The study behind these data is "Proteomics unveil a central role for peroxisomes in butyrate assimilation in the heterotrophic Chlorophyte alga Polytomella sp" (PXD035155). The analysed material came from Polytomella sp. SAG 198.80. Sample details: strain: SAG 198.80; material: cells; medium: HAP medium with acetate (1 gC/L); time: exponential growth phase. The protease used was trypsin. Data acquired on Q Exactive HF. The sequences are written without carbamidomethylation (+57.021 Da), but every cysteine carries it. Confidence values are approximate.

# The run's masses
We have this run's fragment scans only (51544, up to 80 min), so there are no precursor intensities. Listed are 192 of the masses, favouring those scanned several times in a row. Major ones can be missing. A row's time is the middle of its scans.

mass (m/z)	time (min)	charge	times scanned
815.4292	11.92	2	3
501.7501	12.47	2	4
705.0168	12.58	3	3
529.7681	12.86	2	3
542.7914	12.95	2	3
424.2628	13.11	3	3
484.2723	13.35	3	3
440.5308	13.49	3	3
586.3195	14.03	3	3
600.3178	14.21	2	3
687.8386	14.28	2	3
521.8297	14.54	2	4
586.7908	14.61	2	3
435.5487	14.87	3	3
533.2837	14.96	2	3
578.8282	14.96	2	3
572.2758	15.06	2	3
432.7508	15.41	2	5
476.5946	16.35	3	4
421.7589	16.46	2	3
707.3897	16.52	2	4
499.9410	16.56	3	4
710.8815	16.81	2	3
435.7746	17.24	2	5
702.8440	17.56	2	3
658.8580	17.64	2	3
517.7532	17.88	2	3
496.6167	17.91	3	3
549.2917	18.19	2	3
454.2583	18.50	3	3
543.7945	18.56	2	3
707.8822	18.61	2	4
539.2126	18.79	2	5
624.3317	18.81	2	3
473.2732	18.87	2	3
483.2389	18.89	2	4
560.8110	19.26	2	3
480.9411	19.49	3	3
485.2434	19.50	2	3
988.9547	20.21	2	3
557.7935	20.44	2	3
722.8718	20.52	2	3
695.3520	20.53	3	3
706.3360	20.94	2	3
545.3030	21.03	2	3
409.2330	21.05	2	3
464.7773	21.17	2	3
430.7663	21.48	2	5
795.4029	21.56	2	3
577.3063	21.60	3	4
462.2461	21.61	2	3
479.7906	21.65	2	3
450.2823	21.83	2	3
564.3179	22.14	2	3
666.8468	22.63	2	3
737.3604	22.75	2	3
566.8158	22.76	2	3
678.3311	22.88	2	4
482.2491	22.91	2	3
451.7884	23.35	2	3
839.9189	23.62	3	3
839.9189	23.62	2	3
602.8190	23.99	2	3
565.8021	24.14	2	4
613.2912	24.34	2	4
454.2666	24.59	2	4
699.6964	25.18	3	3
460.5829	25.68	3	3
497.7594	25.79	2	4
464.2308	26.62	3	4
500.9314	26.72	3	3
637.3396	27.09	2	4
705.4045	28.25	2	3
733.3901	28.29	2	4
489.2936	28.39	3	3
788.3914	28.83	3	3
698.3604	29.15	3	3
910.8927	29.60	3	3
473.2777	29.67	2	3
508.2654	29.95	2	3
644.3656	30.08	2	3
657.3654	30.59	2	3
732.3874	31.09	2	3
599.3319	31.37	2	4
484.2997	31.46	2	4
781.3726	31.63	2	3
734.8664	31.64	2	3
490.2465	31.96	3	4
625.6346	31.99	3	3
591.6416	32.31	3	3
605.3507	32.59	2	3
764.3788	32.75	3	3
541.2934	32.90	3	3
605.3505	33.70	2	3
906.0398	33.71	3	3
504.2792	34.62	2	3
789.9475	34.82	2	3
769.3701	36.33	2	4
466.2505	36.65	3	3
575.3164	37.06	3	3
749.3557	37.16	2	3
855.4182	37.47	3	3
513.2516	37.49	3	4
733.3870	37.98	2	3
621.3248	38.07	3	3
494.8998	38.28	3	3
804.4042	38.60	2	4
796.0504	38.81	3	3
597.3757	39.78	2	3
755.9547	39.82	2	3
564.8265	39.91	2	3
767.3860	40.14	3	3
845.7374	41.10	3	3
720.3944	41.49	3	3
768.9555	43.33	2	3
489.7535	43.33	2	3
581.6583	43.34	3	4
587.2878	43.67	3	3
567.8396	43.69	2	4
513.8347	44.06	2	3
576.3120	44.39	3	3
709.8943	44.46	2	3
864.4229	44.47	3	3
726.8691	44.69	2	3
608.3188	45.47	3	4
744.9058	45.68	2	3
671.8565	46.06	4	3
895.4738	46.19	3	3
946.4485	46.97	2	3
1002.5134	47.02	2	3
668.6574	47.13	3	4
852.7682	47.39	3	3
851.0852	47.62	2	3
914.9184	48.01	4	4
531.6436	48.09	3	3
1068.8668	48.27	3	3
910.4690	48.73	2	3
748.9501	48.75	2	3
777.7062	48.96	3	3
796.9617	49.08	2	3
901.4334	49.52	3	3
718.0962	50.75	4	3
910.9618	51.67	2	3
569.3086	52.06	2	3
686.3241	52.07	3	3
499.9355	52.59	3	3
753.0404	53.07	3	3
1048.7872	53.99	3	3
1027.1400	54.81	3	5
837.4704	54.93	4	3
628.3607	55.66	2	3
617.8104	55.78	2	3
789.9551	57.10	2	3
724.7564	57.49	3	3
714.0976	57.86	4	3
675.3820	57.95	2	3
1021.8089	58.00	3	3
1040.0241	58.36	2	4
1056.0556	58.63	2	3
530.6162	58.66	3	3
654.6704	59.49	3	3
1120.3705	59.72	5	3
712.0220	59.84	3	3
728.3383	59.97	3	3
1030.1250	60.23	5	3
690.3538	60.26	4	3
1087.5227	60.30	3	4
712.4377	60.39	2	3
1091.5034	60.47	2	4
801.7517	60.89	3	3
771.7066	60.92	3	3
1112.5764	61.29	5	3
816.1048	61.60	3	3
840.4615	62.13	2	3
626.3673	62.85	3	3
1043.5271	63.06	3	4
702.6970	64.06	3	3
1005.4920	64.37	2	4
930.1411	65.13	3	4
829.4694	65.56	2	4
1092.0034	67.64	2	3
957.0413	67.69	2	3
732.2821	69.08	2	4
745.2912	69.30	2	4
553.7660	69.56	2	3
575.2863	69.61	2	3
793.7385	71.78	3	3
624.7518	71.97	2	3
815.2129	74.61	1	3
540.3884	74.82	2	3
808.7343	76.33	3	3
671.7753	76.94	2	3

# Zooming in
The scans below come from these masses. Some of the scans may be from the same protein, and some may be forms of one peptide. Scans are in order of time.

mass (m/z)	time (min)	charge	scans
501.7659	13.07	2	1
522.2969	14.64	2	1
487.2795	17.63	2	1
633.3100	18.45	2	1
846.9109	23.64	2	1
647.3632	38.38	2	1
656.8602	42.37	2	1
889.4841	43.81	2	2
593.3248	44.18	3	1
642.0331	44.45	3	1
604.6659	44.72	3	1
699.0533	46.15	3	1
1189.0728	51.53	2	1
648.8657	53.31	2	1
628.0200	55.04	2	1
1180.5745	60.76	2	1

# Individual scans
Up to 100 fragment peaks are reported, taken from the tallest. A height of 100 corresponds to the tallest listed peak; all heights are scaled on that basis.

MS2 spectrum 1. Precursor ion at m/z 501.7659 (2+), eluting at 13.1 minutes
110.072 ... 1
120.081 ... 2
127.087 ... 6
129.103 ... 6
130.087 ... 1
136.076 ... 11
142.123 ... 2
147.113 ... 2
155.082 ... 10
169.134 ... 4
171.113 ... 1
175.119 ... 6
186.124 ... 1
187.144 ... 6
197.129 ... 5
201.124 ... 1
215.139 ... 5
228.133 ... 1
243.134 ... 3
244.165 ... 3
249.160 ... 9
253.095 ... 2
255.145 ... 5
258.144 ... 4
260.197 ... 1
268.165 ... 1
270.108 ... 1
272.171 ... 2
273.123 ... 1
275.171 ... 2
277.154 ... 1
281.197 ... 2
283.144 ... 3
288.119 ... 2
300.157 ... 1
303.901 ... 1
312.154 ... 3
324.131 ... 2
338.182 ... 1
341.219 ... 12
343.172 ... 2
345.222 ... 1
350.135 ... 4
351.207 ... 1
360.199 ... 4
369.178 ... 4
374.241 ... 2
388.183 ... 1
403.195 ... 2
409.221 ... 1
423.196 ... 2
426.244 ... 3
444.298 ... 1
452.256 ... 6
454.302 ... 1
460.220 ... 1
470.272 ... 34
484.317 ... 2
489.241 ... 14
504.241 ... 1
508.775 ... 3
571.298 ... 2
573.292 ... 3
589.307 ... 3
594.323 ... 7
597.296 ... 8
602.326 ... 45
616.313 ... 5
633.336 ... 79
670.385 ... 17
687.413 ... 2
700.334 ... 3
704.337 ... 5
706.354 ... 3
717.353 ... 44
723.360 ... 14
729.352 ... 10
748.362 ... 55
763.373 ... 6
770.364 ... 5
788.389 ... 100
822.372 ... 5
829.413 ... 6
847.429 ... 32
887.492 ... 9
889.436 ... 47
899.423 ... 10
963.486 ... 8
Proposed peptide: LTADLENAR, almost certain, 99%
Peak assignments: 788.389 -> y7 | 889.436 -> y8 | 602.326 -> y5 | 717.353 -> y6 | 489.241 -> y4 | 187.144 -> a2 | 175.119 -> y1 | 197.129 -> b2-H2O | 215.139 -> b2 | 360.199 -> y3 | 288.119 -> int. TAD | 343.172 -> y3-NH3 | 300.157 -> int. ADL | 270.108 -> int. TAD-H2O | 268.165 -> b3-H2O

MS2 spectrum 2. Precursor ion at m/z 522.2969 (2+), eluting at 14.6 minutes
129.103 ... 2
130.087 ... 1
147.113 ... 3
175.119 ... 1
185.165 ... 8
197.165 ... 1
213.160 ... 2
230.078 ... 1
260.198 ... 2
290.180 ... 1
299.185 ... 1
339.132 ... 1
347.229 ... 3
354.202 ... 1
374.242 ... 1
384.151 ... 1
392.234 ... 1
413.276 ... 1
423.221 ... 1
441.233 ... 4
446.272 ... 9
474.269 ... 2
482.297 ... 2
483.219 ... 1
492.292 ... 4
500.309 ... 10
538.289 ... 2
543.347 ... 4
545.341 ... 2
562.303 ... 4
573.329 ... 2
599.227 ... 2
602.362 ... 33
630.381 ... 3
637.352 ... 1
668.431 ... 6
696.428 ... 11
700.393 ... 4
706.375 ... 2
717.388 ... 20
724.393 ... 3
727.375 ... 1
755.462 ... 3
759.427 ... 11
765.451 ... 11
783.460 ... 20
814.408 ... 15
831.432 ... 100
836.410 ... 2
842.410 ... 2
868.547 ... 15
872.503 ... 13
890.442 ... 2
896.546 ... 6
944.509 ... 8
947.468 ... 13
Proposed peptide: VINDGVSIAR, almost certain, 99%
Peak assignments: 831.432 -> y8 | 602.362 -> y6 | 717.388 -> y7 | 814.408 -> y8-NH3 | 446.272 -> y4 | 185.165 -> a2 | 944.509 -> y9 | 545.341 -> y5 | 213.160 -> b2 | 175.119 -> y1 | 230.078 -> int. ND

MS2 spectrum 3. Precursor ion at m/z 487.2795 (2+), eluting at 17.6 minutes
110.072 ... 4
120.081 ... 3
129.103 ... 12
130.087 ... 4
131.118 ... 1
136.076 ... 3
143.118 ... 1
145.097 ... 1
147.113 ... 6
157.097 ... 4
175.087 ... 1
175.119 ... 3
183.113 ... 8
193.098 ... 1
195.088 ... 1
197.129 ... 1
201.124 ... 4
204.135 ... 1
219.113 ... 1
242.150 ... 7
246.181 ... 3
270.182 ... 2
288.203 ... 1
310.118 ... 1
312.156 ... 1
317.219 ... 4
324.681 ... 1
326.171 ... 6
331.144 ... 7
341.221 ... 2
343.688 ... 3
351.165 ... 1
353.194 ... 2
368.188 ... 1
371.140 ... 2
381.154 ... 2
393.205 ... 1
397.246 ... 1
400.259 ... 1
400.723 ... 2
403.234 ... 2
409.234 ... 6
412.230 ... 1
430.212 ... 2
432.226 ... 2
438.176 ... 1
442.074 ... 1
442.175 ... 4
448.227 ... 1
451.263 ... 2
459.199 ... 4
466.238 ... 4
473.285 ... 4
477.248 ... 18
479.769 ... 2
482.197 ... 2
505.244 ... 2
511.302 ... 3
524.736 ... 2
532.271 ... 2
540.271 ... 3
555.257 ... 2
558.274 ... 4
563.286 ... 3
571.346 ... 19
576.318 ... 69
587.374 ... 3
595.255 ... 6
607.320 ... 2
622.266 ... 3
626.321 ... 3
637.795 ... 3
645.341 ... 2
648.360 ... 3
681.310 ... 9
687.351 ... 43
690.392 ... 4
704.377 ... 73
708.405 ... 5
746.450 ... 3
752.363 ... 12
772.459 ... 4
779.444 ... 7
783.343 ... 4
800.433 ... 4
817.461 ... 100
Proposed peptide: GVLQVCAVK, almost certain, 99%
Peak assignments: 817.461 -> y7 | 704.377 -> y6 | 576.318 -> y5 | 687.351 -> y6-NH3 | 477.248 -> y4 | 129.103 -> a2 | 331.144 -> int. VCA | 242.150 -> int. LQ | 409.234 -> y7(2+) | 147.113 -> y1 | 800.433 -> y7-NH3 | 157.097 -> b2 | 459.199 -> int. QVCA | 317.219 -> y3 | 130.087 -> y1-NH3 | 246.181 -> y2 | 400.723 -> y7-NH3(2+) | 430.212 -> int. VCAV | 270.182 -> b3 | 341.221 -> int. VLQ

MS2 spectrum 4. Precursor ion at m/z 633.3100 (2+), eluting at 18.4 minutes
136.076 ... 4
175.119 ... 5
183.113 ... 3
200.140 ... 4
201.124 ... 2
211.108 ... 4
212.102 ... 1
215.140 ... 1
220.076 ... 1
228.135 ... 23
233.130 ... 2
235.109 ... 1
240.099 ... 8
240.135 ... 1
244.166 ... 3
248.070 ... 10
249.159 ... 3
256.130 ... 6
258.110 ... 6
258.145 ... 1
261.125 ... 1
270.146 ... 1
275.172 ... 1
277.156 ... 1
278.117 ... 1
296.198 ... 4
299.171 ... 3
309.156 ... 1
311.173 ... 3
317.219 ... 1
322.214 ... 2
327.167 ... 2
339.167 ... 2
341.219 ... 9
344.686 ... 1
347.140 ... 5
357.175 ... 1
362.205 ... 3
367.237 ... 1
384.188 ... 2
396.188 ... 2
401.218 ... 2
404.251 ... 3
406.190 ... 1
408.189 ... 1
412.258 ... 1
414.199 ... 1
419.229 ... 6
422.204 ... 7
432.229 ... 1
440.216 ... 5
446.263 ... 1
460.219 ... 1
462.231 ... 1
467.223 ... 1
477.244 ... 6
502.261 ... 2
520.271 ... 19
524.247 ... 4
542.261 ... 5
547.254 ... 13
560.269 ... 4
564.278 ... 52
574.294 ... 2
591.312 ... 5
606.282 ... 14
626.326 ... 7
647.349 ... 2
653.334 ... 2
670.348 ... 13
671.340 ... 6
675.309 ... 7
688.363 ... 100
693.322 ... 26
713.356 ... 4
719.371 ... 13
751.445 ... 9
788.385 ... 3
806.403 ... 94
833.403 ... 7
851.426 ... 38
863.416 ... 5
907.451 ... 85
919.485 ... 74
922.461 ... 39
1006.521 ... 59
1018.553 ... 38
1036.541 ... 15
Proposed peptide: SCVLSIETSNR, almost certain, 99%
Peak assignments: 806.403 -> y7 | 919.485 -> y8 | 1018.553 -> y9 | 606.282 -> y5 | 719.371 -> y6 | 547.254 -> b5 | 248.070 -> b2 | 477.244 -> y4 | 175.119 -> y1 | 347.140 -> b3 | 788.385 -> y7-H2O | 460.219 -> b4 | 220.076 -> a2 | 432.229 -> a4
Probable second peptide in the scan: LNIAYPATGSQK (2+), giving 228.135 -> b2 | 275.172 -> y2 | 341.219 -> b3 | 362.205 -> y3 | 412.258 -> b4 | 520.271 -> y5 | 591.312 -> y6 | 688.363 -> y7 | 851.426 -> y8 | 922.461 -> y9

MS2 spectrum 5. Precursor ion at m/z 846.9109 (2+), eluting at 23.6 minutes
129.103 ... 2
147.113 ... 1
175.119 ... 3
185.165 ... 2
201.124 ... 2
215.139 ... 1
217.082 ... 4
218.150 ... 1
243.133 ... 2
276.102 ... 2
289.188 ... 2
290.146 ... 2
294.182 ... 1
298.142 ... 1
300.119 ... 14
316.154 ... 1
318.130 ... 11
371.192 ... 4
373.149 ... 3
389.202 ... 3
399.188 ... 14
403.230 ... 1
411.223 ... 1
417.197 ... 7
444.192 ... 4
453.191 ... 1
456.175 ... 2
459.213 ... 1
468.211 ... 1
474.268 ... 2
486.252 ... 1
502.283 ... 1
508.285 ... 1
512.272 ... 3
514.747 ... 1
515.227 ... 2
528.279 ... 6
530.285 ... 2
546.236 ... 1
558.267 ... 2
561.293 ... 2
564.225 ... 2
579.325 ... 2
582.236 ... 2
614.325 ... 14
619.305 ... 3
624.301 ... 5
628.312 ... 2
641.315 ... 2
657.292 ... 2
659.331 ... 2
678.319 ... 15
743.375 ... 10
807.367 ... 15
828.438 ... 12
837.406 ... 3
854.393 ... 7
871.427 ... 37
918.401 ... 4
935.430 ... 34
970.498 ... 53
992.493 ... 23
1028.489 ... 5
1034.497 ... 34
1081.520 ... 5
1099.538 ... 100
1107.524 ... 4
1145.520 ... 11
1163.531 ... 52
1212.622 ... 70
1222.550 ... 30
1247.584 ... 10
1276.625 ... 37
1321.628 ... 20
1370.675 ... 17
Proposed peptide: TDTVIEVQEGM(+15.99)ALDR, almost certain, 99%
Peak assignments: 1099.538 -> y10-CH4SO | 1212.622 -> y11-CH4SO | 970.498 -> y9-CH4SO | 1163.531 -> y10 | 871.427 -> y8-CH4SO | 1276.625 -> y11 | 1034.497 -> y9 | 935.430 -> y8 | 678.319 -> y6 | 807.367 -> y7 | 614.325 -> y6-CH4SO | 300.119 -> b3-H2O | 399.188 -> b4-H2O | 1145.520 -> y10-H2O | 318.130 -> b3 | 417.197 -> b4 | 918.401 -> y8-NH3 | 217.082 -> b2 | 175.119 -> y1 | 512.272 -> b5-H2O | 389.202 -> a4 | 641.315 -> b6-H2O | 530.285 -> b5 | 290.146 -> y2 | 474.268 -> y4 | 659.331 -> b6 | 276.102 -> int. GM(+15.99)A | 403.230 -> y3 | 459.213 -> y8-H2O(2+) | 468.211 -> y8(2+)

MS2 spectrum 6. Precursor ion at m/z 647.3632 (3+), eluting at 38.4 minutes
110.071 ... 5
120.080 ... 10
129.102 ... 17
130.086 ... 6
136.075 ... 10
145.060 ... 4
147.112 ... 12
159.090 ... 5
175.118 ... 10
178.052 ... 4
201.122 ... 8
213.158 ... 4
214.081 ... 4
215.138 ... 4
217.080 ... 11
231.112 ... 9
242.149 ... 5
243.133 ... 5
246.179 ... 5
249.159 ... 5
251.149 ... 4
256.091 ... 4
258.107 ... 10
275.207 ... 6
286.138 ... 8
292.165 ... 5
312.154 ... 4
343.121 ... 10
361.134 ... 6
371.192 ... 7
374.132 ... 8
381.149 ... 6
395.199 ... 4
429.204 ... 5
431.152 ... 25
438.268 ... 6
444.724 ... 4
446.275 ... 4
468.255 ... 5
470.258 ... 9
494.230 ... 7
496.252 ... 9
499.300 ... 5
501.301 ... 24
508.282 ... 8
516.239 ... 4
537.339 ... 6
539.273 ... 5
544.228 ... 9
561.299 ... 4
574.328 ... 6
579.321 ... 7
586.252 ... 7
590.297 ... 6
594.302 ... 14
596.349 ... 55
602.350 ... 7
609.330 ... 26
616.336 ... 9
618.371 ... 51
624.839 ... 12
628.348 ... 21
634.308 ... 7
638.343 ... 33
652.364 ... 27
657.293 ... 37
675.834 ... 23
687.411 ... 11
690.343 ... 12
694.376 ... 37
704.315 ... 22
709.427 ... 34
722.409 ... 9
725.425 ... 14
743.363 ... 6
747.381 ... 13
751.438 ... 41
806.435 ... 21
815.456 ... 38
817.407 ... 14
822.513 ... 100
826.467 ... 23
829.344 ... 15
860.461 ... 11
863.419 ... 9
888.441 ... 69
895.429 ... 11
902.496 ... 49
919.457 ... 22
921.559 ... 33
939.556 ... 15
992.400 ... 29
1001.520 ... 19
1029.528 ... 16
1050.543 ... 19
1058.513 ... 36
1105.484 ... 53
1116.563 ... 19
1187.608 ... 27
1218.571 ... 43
Proposed peptide: KAM(+15.99)LEDIAILTGSHLIAK, highly likely, 90%
Peak assignments: 888.441 -> b8 | 921.559 -> y9-H2O | 826.467 -> y8 | 704.315 -> b6 | 1001.520 -> b9 | 129.102 -> y1-H2O | 939.556 -> y9 | 725.425 -> y7 | 817.407 -> b7 | 147.112 -> y1 | 201.122 -> y2-NH3 | 130.086 -> y1-NH3 | 110.071 -> imm. H | 444.724 -> b8(2+)

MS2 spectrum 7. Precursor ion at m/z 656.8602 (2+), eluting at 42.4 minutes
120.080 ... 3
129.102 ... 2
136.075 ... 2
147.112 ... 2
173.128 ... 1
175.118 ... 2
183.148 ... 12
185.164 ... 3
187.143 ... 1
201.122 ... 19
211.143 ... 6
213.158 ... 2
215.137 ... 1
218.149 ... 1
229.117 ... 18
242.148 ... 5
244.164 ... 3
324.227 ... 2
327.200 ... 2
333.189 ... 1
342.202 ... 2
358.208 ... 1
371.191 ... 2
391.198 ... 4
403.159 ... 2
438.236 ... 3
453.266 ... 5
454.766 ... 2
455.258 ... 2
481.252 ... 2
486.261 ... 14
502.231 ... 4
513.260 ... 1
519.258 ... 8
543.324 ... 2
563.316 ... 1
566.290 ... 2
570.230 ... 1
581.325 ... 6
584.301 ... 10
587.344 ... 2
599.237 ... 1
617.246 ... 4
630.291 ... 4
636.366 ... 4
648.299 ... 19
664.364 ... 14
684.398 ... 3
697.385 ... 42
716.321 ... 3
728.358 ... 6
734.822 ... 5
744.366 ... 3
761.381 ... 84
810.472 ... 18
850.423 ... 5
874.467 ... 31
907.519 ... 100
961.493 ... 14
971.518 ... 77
Proposed peptide: DLLPILEQM(+15.99)PK, almost certain, 99%
Peak assignments: 907.519 -> y8-CH4SO | 761.381 -> y6 | 971.518 -> y8 | 697.385 -> y6-CH4SO | 874.467 -> y7 | 648.299 -> y5 | 201.122 -> a2 | 810.472 -> y7-CH4SO | 229.117 -> b2 | 486.261 -> y8(2+) | 183.148 -> int. LP-CO | 584.301 -> y5-CH4SO | 519.258 -> y4 | 211.143 -> int. LP | 581.325 -> int. PILEQ | 728.358 -> int. PILEQM(+15.99) | 453.266 -> int. PILE | 502.231 -> y4-NH3 | 630.291 -> y5-H2O | 391.198 -> y3 | 244.164 -> y2 | 324.227 -> int. LLP | 371.191 -> int. LEQ | 129.102 -> y1-H2O | 327.200 -> y3-CH4SO | 147.112 -> y1 | 455.258 -> y4-CH4SO | 342.202 -> b3

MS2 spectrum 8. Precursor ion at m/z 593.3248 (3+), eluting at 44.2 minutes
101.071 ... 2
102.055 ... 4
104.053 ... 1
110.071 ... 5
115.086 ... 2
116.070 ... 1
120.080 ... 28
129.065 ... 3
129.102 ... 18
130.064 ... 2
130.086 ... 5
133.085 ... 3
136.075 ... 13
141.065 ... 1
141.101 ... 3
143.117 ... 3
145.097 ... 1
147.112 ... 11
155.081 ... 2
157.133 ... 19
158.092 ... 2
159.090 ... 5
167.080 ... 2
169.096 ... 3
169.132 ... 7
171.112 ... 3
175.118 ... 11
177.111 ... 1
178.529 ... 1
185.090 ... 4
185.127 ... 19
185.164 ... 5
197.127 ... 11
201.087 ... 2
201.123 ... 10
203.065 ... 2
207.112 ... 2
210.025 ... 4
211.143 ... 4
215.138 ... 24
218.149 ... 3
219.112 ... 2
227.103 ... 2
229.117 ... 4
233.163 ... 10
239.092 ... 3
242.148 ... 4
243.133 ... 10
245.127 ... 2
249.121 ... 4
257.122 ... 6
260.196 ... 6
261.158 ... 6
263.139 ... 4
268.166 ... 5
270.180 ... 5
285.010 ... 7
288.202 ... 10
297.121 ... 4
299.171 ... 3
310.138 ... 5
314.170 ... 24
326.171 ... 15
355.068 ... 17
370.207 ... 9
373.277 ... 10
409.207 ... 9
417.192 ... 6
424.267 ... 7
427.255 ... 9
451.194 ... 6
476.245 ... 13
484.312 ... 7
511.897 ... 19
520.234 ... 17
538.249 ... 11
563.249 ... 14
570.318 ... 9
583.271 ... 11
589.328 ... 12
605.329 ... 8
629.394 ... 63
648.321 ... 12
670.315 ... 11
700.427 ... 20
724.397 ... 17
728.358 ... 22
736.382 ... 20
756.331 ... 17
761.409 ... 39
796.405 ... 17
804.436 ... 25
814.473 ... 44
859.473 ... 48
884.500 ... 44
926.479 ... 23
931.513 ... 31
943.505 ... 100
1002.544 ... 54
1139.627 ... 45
Proposed peptide: AIELPDPVENAGAQLIK, almost certain, 99%
Peak assignments: 943.505 -> y9 | 629.394 -> y6 | 1139.627 -> y11 | 814.473 -> y8 | 314.170 -> b3 | 926.479 -> y9-NH3 | 700.427 -> y7 | 736.382 -> b7 | 185.127 -> b2 | 157.133 -> a2 | 129.102 -> y1-H2O | 724.397 -> y14-NH3(2+) | 326.171 -> int. LPD | 538.249 -> int. PDPVE | 147.112 -> y1 | 373.277 -> y3 | 427.255 -> b4 | 370.207 -> int. GAQL | 570.318 -> y11(2+) | 409.207 -> int. PDPV | 484.312 -> y4-NH3 | 260.196 -> y2 | 257.122 -> int. GAQ | 130.086 -> y1-NH3 | 310.138 -> int. PDP | 102.055 -> imm. E | 101.071 -> imm. Q

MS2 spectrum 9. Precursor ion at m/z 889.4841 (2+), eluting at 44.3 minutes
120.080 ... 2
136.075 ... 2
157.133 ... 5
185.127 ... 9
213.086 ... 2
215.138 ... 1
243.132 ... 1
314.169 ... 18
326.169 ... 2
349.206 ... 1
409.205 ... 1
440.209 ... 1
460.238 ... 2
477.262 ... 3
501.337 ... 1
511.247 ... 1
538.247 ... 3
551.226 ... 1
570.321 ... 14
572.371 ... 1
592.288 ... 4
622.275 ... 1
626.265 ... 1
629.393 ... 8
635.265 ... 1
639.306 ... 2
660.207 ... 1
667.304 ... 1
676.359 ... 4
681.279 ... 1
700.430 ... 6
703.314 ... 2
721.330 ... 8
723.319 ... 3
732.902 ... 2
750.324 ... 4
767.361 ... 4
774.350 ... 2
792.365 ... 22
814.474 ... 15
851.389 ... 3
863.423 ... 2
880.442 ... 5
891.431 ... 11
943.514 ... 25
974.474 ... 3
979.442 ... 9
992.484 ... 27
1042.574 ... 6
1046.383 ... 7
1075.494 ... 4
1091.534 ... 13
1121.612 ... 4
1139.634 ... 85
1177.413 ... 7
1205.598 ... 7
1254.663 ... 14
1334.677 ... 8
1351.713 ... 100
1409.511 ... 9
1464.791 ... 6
The same neutral mass as scan 8, at another charge and at about the same time. The peaks in common include that scan's b2, b3, y6, y7, y8, y9, y11 and y11(2+).
Proposed peptide: AIELPDPVENAGAQLIK, almost certain, 99%
Peak assignments: 1351.713 -> y13 | 1139.634 -> y11 | 943.514 -> y9 | 314.169 -> b3 | 814.474 -> y8 | 1254.663 -> y12 | 570.321 -> y11(2+) | 185.127 -> b2 | 1334.677 -> y13-NH3 | 629.393 -> y6 | 700.430 -> y7 | 1042.574 -> y10 | 1464.791 -> y14 | 157.133 -> a2 | 676.359 -> y13(2+) | 538.247 -> int. PDPVE | 326.169 -> int. LPD | 732.902 -> y14(2+) | 213.086 -> int. PD | 572.371 -> y5 | 501.337 -> y4 | 409.205 -> int. PDPV | 511.247 -> int. PVENA | 243.132 -> int. IE | 440.209 -> int. PVEN | 215.138 -> int. IE-CO
Probable second peptide in the scan: NDDDEAKEEMYSFVTVAEDQTTK (3+), giving 349.206 -> y3 | 477.262 -> y4 | 592.288 -> y5 | 660.207 -> b6 | 721.330 -> y6 | 792.365 -> y7 | 891.431 -> y8 | 992.484 -> y9 | 1046.383 -> b9

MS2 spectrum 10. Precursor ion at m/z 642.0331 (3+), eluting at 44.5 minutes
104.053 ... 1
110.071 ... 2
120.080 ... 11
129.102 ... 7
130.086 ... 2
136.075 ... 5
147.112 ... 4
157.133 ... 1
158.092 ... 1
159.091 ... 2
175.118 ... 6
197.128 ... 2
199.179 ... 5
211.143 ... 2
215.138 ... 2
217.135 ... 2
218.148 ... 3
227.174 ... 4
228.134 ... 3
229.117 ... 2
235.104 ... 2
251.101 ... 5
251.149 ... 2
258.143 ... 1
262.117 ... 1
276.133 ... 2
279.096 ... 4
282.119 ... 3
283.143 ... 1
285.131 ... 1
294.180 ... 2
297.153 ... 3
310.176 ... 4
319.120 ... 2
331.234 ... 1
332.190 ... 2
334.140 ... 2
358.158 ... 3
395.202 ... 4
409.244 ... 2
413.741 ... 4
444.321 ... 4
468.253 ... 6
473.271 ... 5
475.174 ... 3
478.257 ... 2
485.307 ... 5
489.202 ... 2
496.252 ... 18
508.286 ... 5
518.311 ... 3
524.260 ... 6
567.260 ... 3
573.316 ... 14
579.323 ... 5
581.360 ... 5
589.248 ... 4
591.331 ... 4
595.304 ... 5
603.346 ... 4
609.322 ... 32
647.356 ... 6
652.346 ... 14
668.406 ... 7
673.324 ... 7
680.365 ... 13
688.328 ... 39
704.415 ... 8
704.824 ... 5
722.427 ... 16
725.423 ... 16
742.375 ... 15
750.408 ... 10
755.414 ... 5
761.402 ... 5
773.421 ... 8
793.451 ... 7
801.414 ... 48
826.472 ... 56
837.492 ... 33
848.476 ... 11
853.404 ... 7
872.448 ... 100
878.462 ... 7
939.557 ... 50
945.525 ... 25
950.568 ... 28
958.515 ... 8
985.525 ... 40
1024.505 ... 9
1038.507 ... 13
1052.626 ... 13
Compared with scan 6, the neutral mass is about 15.99 Da lighter. Shared peaks include scan 6's y1, y7, y8 and y9. Shifted by that mass: scan 6's b6 to 688.328, b7 to 801.414, b8 to 872.448, b9 to 985.525.
Proposed peptide: KAMLEDIAILTGSHLIAK, almost certain, 99%
Peak assignments: 872.448 -> b8 | 826.472 -> y8 | 939.557 -> y9 | 801.414 -> b7 | 985.525 -> b9 | 688.328 -> b6 | 725.423 -> y7 | 1052.626 -> y10 | 773.421 -> a7 | 129.102 -> y1-H2O | 668.406 -> y6 | 199.179 -> int. IL-CO | 591.331 -> b11-H2O(2+) | 444.321 -> y4 | 147.112 -> y1 | 413.741 -> y8(2+) | 227.174 -> int. IL | 395.202 -> int. GSHL | 358.158 -> int. LED | 518.311 -> y10-NH3(2+) | 282.119 -> int. GSH | 218.148 -> y2 | 489.202 -> int. MLED | 229.117 -> int. DI | 130.086 -> y1-NH3 | 110.071 -> imm. H | 251.149 -> int. HL | 197.128 -> int. LT-H2O | 215.138 -> int. LT | 104.053 -> imm. M | 331.234 -> y3

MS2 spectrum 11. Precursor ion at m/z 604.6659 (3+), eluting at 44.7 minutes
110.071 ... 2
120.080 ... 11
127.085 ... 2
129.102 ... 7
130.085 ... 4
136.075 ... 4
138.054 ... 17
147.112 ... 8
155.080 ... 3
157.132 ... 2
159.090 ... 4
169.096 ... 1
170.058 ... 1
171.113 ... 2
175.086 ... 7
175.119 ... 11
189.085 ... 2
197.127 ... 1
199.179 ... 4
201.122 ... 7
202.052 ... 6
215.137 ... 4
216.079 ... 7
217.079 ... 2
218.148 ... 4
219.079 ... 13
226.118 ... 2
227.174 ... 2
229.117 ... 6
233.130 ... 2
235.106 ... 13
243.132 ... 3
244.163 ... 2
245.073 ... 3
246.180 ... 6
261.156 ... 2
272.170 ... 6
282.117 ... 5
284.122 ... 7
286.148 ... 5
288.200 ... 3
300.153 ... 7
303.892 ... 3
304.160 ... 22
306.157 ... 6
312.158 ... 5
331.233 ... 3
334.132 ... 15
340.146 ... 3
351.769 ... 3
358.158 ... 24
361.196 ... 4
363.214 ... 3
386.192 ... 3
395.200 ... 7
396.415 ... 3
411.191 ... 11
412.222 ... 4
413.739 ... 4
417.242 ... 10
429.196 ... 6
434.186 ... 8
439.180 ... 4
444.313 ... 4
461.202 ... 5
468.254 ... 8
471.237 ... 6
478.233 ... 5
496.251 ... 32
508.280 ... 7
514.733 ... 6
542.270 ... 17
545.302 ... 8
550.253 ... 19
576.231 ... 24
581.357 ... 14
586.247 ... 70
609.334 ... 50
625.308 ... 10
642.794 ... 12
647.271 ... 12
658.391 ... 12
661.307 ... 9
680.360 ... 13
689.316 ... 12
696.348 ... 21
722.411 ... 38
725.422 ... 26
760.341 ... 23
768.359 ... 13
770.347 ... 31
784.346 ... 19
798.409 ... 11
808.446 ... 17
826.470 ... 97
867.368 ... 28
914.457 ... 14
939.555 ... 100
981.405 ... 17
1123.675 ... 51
Relative to scan 6, this peptide measures about 128.09 Da lighter. Shared peaks include that scan's y1, y7, y8 and y9. Shifted by that mass: that scan's b6 to 576.231 (b5 here), b7 to 689.316 (b6 here), b8 to 760.341 (b7 here).
Proposed peptide: AM(+15.99)LEDIAILTGSHLIAK, almost certain, 99%
Peak assignments: 939.555 -> y9 | 826.470 -> y8 | 1123.675 -> y11 | 725.422 -> y7 | 576.231 -> b5 | 358.158 -> int. LED | 760.341 -> b7 | 696.348 -> b7-CH4SO | 219.079 -> b2 | 689.316 -> b6 | 147.112 -> y1 | 395.200 -> int. GSHL | 201.122 -> y2-NH3 | 129.102 -> y1-H2O | 300.153 -> int. DIA | 429.196 -> int. EDIA | 461.202 -> b4 | 282.117 -> int. GSH | 413.739 -> y8(2+) | 130.085 -> y1-NH3 | 444.313 -> y4 | 218.148 -> y2 | 340.146 -> int. LED-H2O | 155.080 -> b2-CH4SO | 363.214 -> y7(2+) | 331.233 -> y3 | 110.071 -> imm. H

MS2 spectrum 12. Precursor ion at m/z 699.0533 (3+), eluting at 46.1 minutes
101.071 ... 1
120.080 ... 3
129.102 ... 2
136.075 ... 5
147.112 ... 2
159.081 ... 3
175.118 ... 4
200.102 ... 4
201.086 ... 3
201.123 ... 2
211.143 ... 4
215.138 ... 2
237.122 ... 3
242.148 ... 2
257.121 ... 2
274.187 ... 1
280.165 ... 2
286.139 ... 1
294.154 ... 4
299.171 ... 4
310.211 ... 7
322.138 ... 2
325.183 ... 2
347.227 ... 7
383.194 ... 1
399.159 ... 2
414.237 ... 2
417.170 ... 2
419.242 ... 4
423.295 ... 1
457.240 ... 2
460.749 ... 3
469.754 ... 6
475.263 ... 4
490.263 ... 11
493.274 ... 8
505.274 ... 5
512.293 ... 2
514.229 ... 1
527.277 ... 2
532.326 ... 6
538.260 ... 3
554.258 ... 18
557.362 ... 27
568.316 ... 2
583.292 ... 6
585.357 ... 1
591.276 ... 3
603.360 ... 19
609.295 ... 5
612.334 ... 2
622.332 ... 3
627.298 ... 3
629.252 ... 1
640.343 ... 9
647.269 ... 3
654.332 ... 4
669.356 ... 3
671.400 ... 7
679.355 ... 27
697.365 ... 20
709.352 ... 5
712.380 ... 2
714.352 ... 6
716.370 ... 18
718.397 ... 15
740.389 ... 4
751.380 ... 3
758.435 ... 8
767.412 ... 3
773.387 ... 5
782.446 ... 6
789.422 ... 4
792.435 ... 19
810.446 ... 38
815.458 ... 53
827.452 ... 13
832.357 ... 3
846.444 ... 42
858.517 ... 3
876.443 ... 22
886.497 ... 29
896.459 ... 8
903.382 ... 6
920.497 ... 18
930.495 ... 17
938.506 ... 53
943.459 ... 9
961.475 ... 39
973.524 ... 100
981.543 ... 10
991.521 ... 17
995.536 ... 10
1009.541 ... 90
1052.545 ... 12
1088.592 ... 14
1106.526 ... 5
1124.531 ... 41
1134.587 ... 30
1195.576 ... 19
Proposed peptide: ELIHFGLQAISAGSNPISIK, almost certain, 99%
Peak assignments: 973.524 -> y10 | 1009.541 -> b9 | 815.458 -> y8 | 938.506 -> b8 | 810.446 -> b7 | 886.497 -> y9 | 557.362 -> y5 | 679.355 -> b6-H2O | 697.365 -> b6 | 792.435 -> b7-H2O | 920.497 -> b8-H2O | 981.543 -> a9 | 640.343 -> b5 | 758.435 -> y7 | 493.274 -> b4 | 671.400 -> y6 | 347.227 -> y3 | 469.754 -> b8(2+) | 782.446 -> a7 | 505.274 -> b9(2+) | 475.263 -> b4-H2O | 200.102 -> int. QA | 211.143 -> int. PI | 299.171 -> int. GLQ | 622.332 -> b5-H2O | 669.356 -> b13(2+) | 120.080 -> imm. F | 460.749 -> b8-H2O(2+) | 215.138 -> a2 | 242.148 -> int. LQ | 129.102 -> y1-H2O | 201.123 -> int. IS | 147.112 -> y1 | 325.183 -> int. NPI | 101.071 -> imm. Q

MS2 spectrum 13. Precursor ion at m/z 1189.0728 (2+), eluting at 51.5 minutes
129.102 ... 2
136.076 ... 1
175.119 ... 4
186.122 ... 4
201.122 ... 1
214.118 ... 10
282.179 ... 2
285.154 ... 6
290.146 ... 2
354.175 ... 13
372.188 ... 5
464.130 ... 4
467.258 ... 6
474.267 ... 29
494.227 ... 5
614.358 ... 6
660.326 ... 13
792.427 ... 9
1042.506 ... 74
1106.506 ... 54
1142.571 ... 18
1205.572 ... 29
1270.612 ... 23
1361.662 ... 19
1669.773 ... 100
Proposed peptide: NVASISAGNDLEVGEM(+15.99)IADAIDR as its M+1 isotope, highly likely, 85%
Peak assignments: 1042.506 -> b11 | 1106.506 -> y10 | 474.267 -> y4 | 1205.572 -> y11 | 1270.612 -> b13 | 660.326 -> y6 | 354.175 -> b4-H2O | 214.118 -> b2 | 467.258 -> b5-H2O | 285.154 -> b3 | 372.188 -> b4 | 186.122 -> a2 | 175.119 -> y1 | 290.146 -> y2 | 201.122 -> int. SI

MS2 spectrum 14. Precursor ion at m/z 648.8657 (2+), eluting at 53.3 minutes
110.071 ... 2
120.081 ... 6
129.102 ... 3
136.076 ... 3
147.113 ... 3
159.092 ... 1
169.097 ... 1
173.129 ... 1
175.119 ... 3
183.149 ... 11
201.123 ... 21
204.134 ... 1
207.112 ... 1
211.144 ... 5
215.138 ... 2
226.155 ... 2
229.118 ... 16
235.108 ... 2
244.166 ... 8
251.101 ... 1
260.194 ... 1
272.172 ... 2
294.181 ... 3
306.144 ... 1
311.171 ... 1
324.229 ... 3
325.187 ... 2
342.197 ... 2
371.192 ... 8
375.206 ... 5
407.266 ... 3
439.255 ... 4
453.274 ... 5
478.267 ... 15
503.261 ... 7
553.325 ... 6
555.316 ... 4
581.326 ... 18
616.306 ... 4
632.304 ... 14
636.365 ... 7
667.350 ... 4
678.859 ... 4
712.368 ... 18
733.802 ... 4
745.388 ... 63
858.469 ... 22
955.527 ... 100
Against scan 7, this peptide measures about 15.99 Da lighter. Recurring here: scan 7's b2, b3, y1 and y2. Shifted by that mass: scan 7's y3 to 375.206, y4 to 503.261, y5 to 632.304, y6 to 745.388, y7 to 858.469.
Proposed peptide: DLLPILEQMPK, almost certain, 99%
Peak assignments: 955.527 -> y8 | 745.388 -> y6 | 858.469 -> y7 | 201.123 -> a2 | 712.368 -> int. PILEQM | 581.326 -> int. PILEQ | 229.118 -> b2 | 478.267 -> y8(2+) | 632.304 -> y5 | 183.149 -> int. LP-CO | 371.192 -> int. LEQ | 244.166 -> y2 | 503.261 -> y4 | 211.144 -> int. LP | 375.206 -> y3 | 453.274 -> int. PILE | 439.255 -> b4 | 129.102 -> y1-H2O | 147.113 -> y1 | 324.229 -> int. LLP | 226.155 -> y2-H2O | 342.197 -> b3

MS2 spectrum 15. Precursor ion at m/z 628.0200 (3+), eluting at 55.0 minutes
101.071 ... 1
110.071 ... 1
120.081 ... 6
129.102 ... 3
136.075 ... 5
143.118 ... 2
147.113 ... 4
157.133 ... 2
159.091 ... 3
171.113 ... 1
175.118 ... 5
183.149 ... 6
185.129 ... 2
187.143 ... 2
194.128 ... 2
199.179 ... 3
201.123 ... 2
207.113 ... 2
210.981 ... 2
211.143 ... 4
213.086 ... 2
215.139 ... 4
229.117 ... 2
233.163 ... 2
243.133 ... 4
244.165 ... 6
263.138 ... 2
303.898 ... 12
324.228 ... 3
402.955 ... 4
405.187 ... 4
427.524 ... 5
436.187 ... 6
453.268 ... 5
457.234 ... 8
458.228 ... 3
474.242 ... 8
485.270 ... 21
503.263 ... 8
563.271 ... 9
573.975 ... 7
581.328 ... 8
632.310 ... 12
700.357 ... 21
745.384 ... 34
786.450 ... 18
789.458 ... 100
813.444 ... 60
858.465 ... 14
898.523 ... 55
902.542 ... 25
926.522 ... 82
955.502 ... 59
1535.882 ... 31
Proposed peptide: IESVRDLLPILEQMPK as its M+1 isotope, almost certain, 99%
Peak assignments: 926.522 -> b8 | 813.444 -> b7 | 745.384 -> y6 | 700.357 -> b6 | 858.465 -> y7 | 632.310 -> y5 | 503.263 -> y4 | 581.328 -> int. PILEQ | 244.165 -> y2 | 453.268 -> int. PILE | 243.133 -> b2 | 215.139 -> a2 | 147.113 -> y1 | 129.102 -> y1-H2O | 324.228 -> int. LLP | 101.071 -> imm. Q

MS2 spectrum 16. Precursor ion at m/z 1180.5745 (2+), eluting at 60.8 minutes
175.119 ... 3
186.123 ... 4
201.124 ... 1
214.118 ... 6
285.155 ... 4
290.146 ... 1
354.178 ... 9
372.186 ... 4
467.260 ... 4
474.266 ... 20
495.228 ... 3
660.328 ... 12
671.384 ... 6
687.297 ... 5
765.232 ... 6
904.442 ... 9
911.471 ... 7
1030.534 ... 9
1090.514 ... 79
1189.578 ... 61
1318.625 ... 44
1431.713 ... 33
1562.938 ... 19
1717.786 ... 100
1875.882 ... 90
Proposed peptide: NVASISAGNDLEVGEMIADAIDR, almost certain, 99%
Peak assignments: 1717.786 -> y16 | 1875.882 -> y18 | 1090.514 -> y10 | 1189.578 -> y11 | 1318.625 -> y12 | 1431.713 -> y13 | 474.266 -> y4 | 660.328 -> y6 | 354.178 -> b4-H2O | 904.442 -> y8 | 214.118 -> b2 | 372.186 -> b4 | 186.123 -> a2 | 467.260 -> b5-H2O | 285.155 -> b3 | 175.119 -> y1 | 290.146 -> y2 | 201.124 -> int. SI

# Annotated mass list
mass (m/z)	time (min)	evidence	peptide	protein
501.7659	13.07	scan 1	LTADLENAR	Uncharacterized protein (A0A7S0VAL2)
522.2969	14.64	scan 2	VINDGVSIAR	Uncharacterized protein (A0A7S0VAL2)
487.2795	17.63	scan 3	GVLQVCAVK	Uncharacterized protein (A0A7S0VAL2)
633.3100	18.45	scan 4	SCVLSIETSNR	Uncharacterized protein (A0A7S0VAL2)
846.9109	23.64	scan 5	TDTVIEVQEGM(+15.99)ALDR	Uncharacterized protein (A0A7S0VAL2)
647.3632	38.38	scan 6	KAM(+15.99)LEDIAILTGSHLIAK	Uncharacterized protein (A0A7S0VAL2)
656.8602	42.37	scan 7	DLLPILEQM(+15.99)PK	Uncharacterized protein (A0A7S0VAL2)
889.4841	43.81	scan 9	AIELPDPVENAGAQLIK	Uncharacterized protein (A0A7S0VAL2)
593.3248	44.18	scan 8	AIELPDPVENAGAQLIK	Uncharacterized protein (A0A7S0VAL2)
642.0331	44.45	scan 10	KAMLEDIAILTGSHLIAK	Uncharacterized protein (A0A7S0VAL2)
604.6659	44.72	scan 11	AM(+15.99)LEDIAILTGSHLIAK	Uncharacterized protein (A0A7S0VAL2)
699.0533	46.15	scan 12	ELIHFGLQAISAGSNPISIK	Uncharacterized protein (A0A7S0VAL2)
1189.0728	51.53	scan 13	NVASISAGNDLEVGEM(+15.99)IADAIDR as its M+1 isotope	Uncharacterized protein (A0A7S0VAL2)
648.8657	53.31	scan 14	DLLPILEQMPK	Uncharacterized protein (A0A7S0VAL2)
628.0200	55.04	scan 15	IESVRDLLPILEQMPK as its M+1 isotope	Uncharacterized protein (A0A7S0VAL2)
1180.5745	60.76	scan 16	NVASISAGNDLEVGEMIADAIDR	Uncharacterized protein (A0A7S0VAL2)

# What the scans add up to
- Scans 1, 2, 3, 4, 5, 6, 7, 8, 9, 10, 11, 12, 13, 14, 15 and 16: 12 peptides of Uncharacterized protein (PPAR00522_LOCUS17407, A0A7S0VAL2, Polytomella parva). These scans cover residues 73-99, 122-141, 170-192, 196-221, 235-243, 251-266, 293-301 and 310-327 of its 580 residues.